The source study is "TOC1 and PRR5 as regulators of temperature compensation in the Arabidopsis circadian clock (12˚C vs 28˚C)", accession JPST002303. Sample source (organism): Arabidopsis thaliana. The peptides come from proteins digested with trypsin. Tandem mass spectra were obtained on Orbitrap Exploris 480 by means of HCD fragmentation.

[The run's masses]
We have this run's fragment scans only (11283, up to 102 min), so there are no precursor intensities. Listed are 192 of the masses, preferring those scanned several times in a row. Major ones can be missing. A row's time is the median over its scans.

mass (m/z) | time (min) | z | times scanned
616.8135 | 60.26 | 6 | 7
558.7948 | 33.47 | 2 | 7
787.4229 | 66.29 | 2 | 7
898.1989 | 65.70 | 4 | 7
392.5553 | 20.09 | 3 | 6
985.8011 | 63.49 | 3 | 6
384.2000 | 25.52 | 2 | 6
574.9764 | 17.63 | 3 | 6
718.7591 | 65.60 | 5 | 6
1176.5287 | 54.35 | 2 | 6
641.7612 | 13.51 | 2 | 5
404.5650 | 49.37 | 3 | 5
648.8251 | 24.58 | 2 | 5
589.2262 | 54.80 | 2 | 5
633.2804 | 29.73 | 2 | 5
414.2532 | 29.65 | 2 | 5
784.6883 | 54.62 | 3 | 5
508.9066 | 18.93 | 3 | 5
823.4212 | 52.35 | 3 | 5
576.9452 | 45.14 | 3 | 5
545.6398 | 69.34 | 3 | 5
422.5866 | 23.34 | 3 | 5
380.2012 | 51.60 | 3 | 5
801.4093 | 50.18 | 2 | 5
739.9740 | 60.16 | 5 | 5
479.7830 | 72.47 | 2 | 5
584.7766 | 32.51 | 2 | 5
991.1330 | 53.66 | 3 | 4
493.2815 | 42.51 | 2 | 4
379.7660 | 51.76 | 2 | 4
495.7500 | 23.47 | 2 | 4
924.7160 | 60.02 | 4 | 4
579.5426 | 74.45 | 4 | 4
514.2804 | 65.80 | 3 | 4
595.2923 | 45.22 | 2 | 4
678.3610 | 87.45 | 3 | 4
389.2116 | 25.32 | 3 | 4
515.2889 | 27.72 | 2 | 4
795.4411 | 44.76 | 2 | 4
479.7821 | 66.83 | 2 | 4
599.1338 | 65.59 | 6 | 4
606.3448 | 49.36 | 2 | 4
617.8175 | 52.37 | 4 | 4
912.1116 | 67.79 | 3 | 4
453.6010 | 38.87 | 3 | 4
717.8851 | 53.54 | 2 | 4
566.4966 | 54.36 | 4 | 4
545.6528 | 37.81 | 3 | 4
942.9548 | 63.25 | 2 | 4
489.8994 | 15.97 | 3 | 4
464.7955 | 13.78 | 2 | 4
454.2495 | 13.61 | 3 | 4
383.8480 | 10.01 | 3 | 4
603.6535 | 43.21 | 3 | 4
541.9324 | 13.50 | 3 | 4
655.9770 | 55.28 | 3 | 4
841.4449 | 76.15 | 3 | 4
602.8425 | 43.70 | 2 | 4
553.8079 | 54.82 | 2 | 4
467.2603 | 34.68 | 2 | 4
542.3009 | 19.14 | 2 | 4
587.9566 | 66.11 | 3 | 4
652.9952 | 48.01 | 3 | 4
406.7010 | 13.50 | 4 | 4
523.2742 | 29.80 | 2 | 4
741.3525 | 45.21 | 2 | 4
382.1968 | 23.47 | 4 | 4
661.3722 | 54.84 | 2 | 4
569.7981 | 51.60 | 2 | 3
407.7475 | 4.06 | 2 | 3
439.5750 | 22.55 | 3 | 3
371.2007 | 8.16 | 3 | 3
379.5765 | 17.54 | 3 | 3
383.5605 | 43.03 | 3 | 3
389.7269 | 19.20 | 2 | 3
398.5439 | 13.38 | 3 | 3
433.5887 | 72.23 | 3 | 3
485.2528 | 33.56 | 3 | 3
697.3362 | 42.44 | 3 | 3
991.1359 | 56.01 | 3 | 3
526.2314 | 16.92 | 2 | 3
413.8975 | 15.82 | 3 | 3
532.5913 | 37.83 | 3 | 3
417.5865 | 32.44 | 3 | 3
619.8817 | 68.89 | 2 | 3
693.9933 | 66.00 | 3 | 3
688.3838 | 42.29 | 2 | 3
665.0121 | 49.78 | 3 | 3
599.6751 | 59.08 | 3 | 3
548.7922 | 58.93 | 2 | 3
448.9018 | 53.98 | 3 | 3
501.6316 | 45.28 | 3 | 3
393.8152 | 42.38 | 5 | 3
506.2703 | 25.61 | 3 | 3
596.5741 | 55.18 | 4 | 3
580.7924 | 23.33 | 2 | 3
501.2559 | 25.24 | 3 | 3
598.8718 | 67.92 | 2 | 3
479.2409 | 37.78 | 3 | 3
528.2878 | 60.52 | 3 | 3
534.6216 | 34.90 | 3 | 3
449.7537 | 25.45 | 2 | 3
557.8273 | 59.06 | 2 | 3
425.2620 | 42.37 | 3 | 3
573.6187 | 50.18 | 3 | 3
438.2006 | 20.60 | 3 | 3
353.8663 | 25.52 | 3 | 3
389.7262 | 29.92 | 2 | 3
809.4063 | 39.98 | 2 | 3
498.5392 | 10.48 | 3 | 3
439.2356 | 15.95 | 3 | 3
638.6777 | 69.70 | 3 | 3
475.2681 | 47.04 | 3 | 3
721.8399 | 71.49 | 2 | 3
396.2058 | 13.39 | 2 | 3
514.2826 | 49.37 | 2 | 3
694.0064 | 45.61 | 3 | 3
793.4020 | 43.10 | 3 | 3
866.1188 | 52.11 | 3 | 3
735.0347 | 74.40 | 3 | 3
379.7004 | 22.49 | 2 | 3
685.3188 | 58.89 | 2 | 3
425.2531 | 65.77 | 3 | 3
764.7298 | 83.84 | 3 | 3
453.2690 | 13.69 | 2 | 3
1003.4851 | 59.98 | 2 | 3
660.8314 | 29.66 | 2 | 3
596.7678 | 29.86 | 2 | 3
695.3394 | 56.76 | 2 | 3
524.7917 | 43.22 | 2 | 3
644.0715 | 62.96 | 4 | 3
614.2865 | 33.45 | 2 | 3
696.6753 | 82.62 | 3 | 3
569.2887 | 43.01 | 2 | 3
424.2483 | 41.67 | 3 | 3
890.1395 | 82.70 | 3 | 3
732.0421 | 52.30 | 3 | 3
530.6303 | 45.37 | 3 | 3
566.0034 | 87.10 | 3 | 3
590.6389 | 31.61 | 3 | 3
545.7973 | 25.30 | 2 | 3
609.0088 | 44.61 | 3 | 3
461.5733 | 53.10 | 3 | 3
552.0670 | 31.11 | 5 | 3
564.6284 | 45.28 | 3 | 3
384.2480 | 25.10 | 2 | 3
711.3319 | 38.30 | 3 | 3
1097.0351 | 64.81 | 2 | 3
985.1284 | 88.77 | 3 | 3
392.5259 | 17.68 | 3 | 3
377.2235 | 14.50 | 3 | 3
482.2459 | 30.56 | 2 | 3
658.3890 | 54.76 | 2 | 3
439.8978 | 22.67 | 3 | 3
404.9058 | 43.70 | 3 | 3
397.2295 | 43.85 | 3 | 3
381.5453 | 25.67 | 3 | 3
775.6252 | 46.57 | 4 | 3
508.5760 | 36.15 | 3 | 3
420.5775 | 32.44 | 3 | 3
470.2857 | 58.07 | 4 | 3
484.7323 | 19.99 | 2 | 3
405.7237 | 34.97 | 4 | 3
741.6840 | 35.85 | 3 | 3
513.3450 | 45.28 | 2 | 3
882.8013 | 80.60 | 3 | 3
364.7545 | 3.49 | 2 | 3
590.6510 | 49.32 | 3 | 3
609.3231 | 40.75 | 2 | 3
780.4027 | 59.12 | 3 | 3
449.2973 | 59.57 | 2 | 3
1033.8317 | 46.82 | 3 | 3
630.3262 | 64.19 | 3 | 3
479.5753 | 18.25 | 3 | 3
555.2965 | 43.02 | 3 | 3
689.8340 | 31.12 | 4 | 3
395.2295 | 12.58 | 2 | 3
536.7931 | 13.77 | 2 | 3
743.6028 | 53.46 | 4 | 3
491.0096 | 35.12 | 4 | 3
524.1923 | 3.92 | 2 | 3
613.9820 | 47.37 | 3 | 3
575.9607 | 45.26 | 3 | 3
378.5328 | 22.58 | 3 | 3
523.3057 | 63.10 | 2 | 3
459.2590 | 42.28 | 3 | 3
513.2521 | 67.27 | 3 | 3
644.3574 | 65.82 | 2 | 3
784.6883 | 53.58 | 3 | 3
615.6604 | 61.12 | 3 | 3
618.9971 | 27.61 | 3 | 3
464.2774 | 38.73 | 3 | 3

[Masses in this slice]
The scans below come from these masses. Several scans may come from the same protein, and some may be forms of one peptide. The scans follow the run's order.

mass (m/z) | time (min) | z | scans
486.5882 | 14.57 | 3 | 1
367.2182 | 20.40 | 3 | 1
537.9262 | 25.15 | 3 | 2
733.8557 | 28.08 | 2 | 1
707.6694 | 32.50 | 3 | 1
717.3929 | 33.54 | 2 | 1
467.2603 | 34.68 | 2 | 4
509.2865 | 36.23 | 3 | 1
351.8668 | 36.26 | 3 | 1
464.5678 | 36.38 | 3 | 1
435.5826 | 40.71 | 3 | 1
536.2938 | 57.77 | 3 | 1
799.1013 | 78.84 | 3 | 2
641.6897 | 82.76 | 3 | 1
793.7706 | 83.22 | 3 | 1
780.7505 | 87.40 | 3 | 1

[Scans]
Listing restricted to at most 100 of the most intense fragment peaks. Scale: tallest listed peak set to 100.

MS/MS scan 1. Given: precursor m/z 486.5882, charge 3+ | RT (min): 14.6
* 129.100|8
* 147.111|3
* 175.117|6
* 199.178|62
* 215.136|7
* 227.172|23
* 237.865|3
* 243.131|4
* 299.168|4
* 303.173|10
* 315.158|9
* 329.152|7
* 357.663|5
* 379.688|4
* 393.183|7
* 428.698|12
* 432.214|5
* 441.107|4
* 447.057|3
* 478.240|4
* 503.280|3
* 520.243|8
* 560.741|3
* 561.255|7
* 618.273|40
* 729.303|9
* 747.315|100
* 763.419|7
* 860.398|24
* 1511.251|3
Proposed peptide: ARYEHGAAVIQDK
Estimated probability: 90%
From: Acyl-CoA-binding domain-containing protein 4 (ACBP4, Q9MA55)
Annotation: y1-18 = 129.100 | y1 = 147.111 | b5^2+ = 329.152 | b6^2+ = 357.663 | b7^2+ = 393.183 | b8^2+ = 428.698 | b9^2+ = 478.240 | y4 = 503.280 | b4 = 520.243

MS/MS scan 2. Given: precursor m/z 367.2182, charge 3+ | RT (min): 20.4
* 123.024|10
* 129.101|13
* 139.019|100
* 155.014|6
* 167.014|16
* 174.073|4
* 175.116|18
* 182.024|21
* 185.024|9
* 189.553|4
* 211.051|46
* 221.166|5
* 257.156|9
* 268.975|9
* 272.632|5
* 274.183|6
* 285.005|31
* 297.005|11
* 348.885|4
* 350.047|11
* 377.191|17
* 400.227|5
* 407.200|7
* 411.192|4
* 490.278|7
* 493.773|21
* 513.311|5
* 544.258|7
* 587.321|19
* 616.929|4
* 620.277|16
Proposed peptide: IKRDPLAMR
Estimated probability: 99%
From: Protein PLASTID TRANSCRIPTIONALLY ACTIVE 12, chloroplastic (PTAC12, F4IHY7)
Annotation: y1 = 175.116 | b4^2+ = 257.156 | y3 = 377.191 | y4 = 490.278 | y8^2+ = 493.773 | b4 = 513.311 | y5 = 587.321

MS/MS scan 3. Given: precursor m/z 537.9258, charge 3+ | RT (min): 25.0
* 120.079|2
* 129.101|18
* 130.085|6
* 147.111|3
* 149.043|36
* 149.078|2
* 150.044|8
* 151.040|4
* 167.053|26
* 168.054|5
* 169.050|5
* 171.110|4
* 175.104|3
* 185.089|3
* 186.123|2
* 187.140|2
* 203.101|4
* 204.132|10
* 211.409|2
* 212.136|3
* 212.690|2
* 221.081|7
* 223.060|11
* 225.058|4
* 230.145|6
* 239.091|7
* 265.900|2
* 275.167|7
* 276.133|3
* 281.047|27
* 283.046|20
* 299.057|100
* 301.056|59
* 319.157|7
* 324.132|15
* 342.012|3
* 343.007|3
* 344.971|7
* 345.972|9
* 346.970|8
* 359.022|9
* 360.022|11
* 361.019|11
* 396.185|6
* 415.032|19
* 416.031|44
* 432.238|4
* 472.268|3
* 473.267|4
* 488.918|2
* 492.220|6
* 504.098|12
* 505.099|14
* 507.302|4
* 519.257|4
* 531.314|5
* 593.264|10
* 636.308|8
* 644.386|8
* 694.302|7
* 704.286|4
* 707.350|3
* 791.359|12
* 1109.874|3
Proposed peptide: M[Oxidation]KFNVANPTTGC[Carbamidomethyl]QK
Estimated probability: 90%
From: Small ribosomal subunit protein eS6y (RPS6B, P51430) (or a close relative)
Annotation: imm. F = 120.079 | y1-18 = 129.101 | y1-17 = 130.085 | y1 = 147.111 | b3-18^2+ = 203.101 | b2-64 = 212.136 | y2 = 275.167 | b2 = 276.133 | y7^2+ = 396.185 | y4 = 492.220 | y5 = 593.264 | b5 = 636.308 | y6 = 694.302 | b6 = 707.350 | y7 = 791.359

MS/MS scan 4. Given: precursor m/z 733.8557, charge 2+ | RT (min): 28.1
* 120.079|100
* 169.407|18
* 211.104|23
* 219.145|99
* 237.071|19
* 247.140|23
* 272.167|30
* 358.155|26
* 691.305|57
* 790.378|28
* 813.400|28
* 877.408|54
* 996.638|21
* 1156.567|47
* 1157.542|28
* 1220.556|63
Proposed peptide: FVGGTQSVSM[Oxidation]NAPR
Estimated probability: 90%
From: Mitochondrial import inner membrane translocase subunit TIM17-2 (TIM17-2, Q9SP35)
Annotation: imm. F = 120.079 | a2 = 219.145 | b2 = 247.140 | y2 = 272.167 | y6 = 691.305 | y7 = 790.378 | y8 = 877.408 | y12 = 1220.556

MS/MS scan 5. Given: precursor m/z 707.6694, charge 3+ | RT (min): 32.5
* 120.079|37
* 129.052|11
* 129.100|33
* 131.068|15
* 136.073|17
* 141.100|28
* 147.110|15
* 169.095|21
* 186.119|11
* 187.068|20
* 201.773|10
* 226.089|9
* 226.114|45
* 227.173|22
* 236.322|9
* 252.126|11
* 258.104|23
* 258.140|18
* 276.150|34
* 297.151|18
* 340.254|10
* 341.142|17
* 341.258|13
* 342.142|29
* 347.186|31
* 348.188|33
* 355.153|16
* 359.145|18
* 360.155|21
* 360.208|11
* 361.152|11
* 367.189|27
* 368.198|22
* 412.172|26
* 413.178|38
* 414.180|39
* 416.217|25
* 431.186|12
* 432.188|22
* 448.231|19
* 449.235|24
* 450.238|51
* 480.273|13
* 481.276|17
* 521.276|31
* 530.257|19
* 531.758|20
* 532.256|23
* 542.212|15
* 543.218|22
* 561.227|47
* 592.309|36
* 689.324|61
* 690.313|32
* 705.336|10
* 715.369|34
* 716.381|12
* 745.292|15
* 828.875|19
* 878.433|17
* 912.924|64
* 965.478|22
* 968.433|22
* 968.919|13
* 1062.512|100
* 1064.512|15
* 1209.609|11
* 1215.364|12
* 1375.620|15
Proposed peptide: APQPAGESSSFPSYGKNPGSR
Estimated probability: 90%
From: Protein PLASTID TRANSCRIPTIONALLY ACTIVE 12, chloroplastic (PTAC12, F4IHY7)
Annotation: imm. F = 120.079 | imm. Y = 136.073 | a2 = 141.100 | b2 = 169.095 | int(PAG) = 226.114 | int(AGE) = 258.104 | b3 = 297.151 | y4 = 416.217 | y5 = 530.257 | y10^2+ = 531.758 | y10^2+ M+1 = 532.256 | y7 = 715.369 | y16^2+ = 828.875 | y8 = 878.433 | y18^2+ = 912.924 | y9 = 965.478 | y19-17^2+ = 968.433 | y10 = 1062.512 | y11 = 1209.609

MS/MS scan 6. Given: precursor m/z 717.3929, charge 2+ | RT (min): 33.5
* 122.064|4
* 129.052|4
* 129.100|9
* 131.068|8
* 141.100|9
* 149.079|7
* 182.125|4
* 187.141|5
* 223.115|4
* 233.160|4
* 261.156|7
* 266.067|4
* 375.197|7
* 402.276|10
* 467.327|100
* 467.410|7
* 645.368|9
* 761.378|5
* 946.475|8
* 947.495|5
Proposed peptide: LFNLGKEDDVRK
Estimated probability: 90%
From: Small ribosomal subunit protein eS6y (RPS6B, P51430)
Annotation: a2 = 233.160 | b2 = 261.156 | b3 = 375.197 | y3 = 402.276 | y6 = 761.378

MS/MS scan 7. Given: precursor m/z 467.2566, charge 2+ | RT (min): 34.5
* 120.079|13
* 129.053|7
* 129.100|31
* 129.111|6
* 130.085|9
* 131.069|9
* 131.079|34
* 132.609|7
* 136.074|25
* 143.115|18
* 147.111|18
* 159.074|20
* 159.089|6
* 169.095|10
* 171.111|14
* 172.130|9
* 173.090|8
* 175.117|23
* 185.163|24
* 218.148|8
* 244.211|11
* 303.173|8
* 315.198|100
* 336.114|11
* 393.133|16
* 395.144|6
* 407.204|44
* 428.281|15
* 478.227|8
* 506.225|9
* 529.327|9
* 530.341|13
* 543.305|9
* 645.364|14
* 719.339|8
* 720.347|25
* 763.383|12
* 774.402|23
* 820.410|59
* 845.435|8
Proposed peptide: IGGYDIPAK
Estimated probability: 99%
From: Cytochrome P450 83B1 (CYP83B1, O65782)
Annotation: y1-18 = 129.100 | y1-17 = 130.085 | imm. Y = 136.074 | a2 = 143.115 | y1 = 147.111 | int(PA) = 169.095 | b2 = 171.111 | y2 = 218.148 | y3 = 315.198 | int(GYD) = 336.114 | int(GGYD) = 393.133 | y4 = 428.281 | a5 = 478.227 | b5 = 506.225 | y5 = 543.305 | y7 = 763.383 | y8 = 820.410

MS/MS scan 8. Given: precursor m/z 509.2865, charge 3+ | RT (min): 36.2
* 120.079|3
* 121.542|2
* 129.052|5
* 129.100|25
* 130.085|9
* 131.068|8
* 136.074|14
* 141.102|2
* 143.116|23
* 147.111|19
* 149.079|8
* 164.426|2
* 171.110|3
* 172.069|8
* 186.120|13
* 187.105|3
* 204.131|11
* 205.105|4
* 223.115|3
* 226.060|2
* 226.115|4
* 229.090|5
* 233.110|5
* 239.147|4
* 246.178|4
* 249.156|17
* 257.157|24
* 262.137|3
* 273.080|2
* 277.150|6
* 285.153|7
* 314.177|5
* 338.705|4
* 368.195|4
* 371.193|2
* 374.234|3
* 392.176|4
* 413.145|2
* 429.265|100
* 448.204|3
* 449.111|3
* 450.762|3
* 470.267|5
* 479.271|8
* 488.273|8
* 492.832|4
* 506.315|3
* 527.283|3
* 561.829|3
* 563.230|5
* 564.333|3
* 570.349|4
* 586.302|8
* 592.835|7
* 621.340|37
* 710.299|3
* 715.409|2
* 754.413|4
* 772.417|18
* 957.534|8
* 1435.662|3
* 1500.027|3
Proposed peptide: GGGIGGGIGKGGGIGGGIGK
Estimated probability: 99%
From: Transmembrane protein (KRATOS, Q9LW52)
Annotation: y1-18 = 129.100 | y1-17 = 130.085 | y1 = 147.111 | b3 = 172.069 | y2-18 = 186.120 | y2-17 = 187.105 | y2 = 204.131 | a4 = 257.157 | b4 = 285.153 | y4 = 374.234 | y11^2+ = 450.762 | y12^2+ = 479.271 | y6 = 488.273 | y14^2+ = 564.333 | y15^2+ = 592.835 | y16^2+ = 621.340 | y9 = 715.409 | b10 = 754.413 | y10 = 772.417 | y12 = 957.534

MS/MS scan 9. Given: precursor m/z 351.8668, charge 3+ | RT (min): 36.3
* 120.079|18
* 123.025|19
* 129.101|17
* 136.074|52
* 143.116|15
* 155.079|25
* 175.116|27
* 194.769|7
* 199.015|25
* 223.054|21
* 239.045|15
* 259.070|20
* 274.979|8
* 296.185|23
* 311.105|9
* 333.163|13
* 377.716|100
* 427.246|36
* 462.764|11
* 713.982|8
Proposed peptide: no peptide assigned

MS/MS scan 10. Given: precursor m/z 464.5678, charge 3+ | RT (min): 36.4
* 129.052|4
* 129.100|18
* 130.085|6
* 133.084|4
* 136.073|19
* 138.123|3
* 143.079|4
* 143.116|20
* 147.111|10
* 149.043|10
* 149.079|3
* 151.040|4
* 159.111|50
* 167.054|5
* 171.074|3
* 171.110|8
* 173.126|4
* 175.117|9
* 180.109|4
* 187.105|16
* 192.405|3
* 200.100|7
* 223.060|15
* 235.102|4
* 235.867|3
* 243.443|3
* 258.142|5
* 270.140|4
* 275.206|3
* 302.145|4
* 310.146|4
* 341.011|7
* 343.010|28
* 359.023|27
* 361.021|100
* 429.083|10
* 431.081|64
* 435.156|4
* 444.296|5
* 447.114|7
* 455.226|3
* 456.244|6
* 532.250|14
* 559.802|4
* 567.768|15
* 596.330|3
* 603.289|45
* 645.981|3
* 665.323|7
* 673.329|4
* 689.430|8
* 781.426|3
Proposed peptide: SVAAGMNAMDLRR
Estimated probability: 90%
From: Chaperonin CPN60, mitochondrial (CPN60, P29197) (or a close relative)
Annotation: a2 = 159.111 | y1 = 175.117 | b2 = 187.105 | int(AAG) = 200.100 | b3 = 258.142 | y3 = 444.296 | y9^2+ = 532.250 | y10^2+ = 567.768 | y11^2+ = 603.289 | y5-17 = 673.329

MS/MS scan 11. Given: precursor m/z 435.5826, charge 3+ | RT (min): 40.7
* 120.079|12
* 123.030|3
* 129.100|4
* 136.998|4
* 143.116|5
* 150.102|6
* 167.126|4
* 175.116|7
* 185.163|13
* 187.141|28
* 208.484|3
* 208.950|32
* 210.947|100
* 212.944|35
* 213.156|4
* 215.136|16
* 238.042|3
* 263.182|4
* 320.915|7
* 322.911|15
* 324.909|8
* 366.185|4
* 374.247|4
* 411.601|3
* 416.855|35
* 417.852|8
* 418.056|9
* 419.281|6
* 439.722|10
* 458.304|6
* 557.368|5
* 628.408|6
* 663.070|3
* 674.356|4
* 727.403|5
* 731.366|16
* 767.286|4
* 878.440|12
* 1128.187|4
Proposed peptide: TLVIFGGQDAKR
Estimated probability: 99%
From: Acyl-CoA-binding domain-containing protein 4 (ACBP4, Q9MA55)
Annotation: imm. F = 120.079 | y1 = 175.116 | a2 = 187.141 | b2 = 215.136 | y7^2+ = 366.185 | y3 = 374.247 | y8^2+ = 439.722 | y6 = 674.356 | y7 = 731.366 | y8 = 878.440

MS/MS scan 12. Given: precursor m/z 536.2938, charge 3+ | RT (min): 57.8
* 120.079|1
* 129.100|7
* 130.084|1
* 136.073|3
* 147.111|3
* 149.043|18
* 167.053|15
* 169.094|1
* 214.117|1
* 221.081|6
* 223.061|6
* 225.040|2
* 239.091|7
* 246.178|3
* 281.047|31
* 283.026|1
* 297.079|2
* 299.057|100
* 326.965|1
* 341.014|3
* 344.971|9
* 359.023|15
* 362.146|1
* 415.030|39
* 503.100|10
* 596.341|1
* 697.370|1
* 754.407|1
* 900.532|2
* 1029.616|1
Proposed peptide: VNSDYKELDIAIVK
Estimated probability: 90%
From: Putative clathrin assembly protein At5g35200 (At5g35200, Q9LHS0)
Annotation: y1-18 = 129.100 | y1-17 = 130.084 | imm. Y = 136.073 | y1 = 147.111 | b2 = 214.117 | y2 = 246.178 | y10^2+ = 596.341 | y12^2+ = 697.370 | y13^2+ = 754.407 | y8 = 900.532

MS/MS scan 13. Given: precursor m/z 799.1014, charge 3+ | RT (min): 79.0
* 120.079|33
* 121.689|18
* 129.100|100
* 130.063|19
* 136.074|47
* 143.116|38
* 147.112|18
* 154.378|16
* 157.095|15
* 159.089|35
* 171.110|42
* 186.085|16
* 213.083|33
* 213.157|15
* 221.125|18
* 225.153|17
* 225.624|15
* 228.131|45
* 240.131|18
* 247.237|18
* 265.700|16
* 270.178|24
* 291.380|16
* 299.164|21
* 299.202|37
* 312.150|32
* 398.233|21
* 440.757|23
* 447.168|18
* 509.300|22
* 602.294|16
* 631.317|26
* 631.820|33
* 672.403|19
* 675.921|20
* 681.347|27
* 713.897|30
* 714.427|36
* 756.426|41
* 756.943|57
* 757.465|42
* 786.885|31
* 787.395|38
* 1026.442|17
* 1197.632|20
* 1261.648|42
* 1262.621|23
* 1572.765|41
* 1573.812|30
Proposed peptide: AVGVQGLVVPDVPLEETEM[Oxidation]LRK
Estimated probability: 60%
From: Tryptophan synthase alpha chain, chloroplastic (TSA1, Q42529), if the peptide is right
Annotation: y1-18 = 129.100 | a2 = 143.116 | y1 = 147.112 | b2 = 171.110 | b3 = 228.131 | int(GLV) = 270.178 | int(VPD) = 312.150 | int(VQGL) = 398.233 | y10^2+ = 631.317 | y10^2+ M+1 = 631.820 | y13^2+ = 786.885 | y10-64 = 1197.632 | y10 = 1261.648 | y13 = 1572.765

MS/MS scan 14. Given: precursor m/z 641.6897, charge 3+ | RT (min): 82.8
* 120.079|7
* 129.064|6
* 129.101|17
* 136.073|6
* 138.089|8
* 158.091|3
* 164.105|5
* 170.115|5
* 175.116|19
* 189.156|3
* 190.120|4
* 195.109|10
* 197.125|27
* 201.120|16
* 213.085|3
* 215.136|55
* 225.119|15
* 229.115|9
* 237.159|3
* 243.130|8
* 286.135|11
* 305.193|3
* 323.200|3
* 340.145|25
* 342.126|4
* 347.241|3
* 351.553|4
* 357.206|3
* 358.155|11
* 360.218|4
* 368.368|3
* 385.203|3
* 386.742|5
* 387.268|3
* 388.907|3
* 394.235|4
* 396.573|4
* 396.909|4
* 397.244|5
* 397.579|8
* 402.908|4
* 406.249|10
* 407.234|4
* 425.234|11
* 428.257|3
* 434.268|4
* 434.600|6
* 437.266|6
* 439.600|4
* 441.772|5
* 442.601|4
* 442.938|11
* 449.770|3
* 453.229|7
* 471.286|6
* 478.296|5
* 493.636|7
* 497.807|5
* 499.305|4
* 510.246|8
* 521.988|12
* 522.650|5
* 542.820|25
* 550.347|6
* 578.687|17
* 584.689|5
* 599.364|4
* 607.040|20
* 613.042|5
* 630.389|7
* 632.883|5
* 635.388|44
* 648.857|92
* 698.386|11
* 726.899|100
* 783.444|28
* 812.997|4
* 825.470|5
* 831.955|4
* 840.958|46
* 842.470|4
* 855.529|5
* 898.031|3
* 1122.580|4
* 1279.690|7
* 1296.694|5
Proposed peptide: EIDIGVPDEIGRLEVLR
Estimated probability: 90%
From: Cell division control protein 48 homolog A (CDC48A, P54609) (or a close relative)
Annotation: y1-17 = 158.091 | y1 = 175.116 | int(VP) = 197.125 | int(ID-28) = 201.120 | int(PD) = 213.085 | a2 = 215.136 | b2-18 = 225.119 | int(ID) = 229.115 | b2 = 243.130 | int(DIG) = 286.135 | b3-18 = 340.145 | int(PDE) = 342.126 | b3 = 358.155 | int(DIGV) = 385.203 | y3 = 387.268 | b4-18 = 453.229 | y8^2+ = 478.296 | b5-18 = 510.246 | y9^2+ = 542.820 | y11^2+ = 648.857 | y12^2+ = 698.386 | y13^2+ = 726.899 | y14^2+ = 783.444 | y15-18^2+ = 831.955 | y15^2+ = 840.958 | y11-17 = 1279.690 | y11 = 1296.694

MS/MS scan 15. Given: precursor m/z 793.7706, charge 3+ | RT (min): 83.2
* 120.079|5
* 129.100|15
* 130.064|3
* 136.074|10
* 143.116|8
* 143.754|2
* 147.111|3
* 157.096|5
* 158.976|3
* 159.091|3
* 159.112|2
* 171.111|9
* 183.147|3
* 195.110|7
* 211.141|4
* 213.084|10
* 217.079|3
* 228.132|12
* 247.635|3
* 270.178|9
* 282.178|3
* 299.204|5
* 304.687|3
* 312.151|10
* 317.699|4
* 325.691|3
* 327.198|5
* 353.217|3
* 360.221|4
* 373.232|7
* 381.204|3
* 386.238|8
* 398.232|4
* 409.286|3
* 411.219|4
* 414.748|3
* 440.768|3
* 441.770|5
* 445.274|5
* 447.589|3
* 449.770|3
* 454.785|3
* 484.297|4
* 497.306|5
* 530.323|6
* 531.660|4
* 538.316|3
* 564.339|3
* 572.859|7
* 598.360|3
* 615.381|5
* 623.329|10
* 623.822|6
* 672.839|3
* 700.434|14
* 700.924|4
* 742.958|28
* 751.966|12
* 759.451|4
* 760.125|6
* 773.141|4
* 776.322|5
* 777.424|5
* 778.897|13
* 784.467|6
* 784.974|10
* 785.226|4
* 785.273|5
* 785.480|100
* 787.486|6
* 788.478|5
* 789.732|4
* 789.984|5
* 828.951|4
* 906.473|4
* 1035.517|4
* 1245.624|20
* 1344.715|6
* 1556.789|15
Proposed peptide: AVGVQGLVVPDVPLEETEMLRK
Estimated probability: 90%
From: Tryptophan synthase alpha chain, chloroplastic (TSA1, Q42529)
Annotation: y1-18 = 129.100 | a2 = 143.116 | y1 = 147.111 | b2 = 171.111 | b3 = 228.132 | a4 = 299.204 | b4 = 327.198 | y10^2+ = 623.329 | y6 = 777.424 | y13^2+ = 778.897 | y7 = 906.473 | y8 = 1035.517 | y10 = 1245.624 | y11 = 1344.715 | y13 = 1556.789

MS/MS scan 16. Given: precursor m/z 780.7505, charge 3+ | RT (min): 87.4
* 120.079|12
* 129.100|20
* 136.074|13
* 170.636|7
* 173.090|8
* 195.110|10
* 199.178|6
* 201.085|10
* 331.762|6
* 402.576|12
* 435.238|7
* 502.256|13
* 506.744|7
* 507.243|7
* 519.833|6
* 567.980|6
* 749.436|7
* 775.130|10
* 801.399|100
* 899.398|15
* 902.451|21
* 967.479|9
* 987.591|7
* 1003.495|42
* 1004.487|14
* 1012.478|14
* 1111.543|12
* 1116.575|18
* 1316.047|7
Proposed peptide: EALNNDIELVLLTTPTTPTER
Estimated probability: 90%
From: Tryptophan synthase alpha chain, chloroplastic (TSA1, Q42529)
Annotation: a2 = 173.090 | b2 = 201.085 | y4 = 502.256 | y7 = 801.399 | b8 = 899.398 | y8 = 902.451 | y9 = 1003.495 | b9 = 1012.478 | b10 = 1111.543 | y10 = 1116.575

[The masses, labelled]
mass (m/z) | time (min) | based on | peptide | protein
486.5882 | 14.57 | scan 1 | ARYEHGAAVIQDK | ACBP4
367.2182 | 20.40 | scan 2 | IKRDPLAMR | PTAC12
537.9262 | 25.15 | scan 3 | M[Oxidation]KFNVANPTTGC[Carbamidomethyl]QK | RPS6B (or a close relative)
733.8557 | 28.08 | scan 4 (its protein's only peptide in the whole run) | FVGGTQSVSM[Oxidation]NAPR | TIM17-2 (rests on one peptide)
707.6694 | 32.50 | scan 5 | APQPAGESSSFPSYGKNPGSR | PTAC12
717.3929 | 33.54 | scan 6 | LFNLGKEDDVRK | RPS6B
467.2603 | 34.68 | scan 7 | IGGYDIPAK | CYP83B1
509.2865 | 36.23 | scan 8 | GGGIGGGIGKGGGIGGGIGK | KRATOS
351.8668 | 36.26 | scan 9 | unlabelled | -
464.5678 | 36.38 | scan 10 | SVAAGMNAMDLRR | CPN60 (or a close relative)
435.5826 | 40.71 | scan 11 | TLVIFGGQDAKR | ACBP4
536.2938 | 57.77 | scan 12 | VNSDYKELDIAIVK | At5g35200
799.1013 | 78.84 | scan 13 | AVGVQGLVVPDVPLEETEM[Oxidation]LRK (uncertain) | TSA1, if the peptide is right
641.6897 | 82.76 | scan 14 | EIDIGVPDEIGRLEVLR | CDC48A (or a close relative)
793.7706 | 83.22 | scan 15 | AVGVQGLVVPDVPLEETEMLRK | TSA1
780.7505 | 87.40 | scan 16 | EALNNDIELVLLTTPTTPTER | TSA1

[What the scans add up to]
- Scans 1 and 11: 2 peptides of Acyl-CoA-binding domain-containing protein 4 (ACBP4, Q9MA55). These scans cover residues 183-195 and 306-317 of its 668 residues.
- Scans 2 and 5: 2 peptides of Protein PLASTID TRANSCRIPTIONALLY ACTIVE 12, chloroplastic (PTAC12, F4IHY7). These scans cover residues 127-147 and 363-371 of its 527 residues.
- Scans 3 and 6: 2 peptides of Small ribosomal subunit protein eS6y (RPS6B, P51430). These scans cover residues 1-14 and 146-157 of its 249 residues. 1 of the peptides could also come from a close relative.
- Scans 15 and 16: 2 peptides of Tryptophan synthase alpha chain, chloroplastic (TSA1, Q42529). These scans cover residues 166-208 of its 312 residues. Scan 13 may belong here too.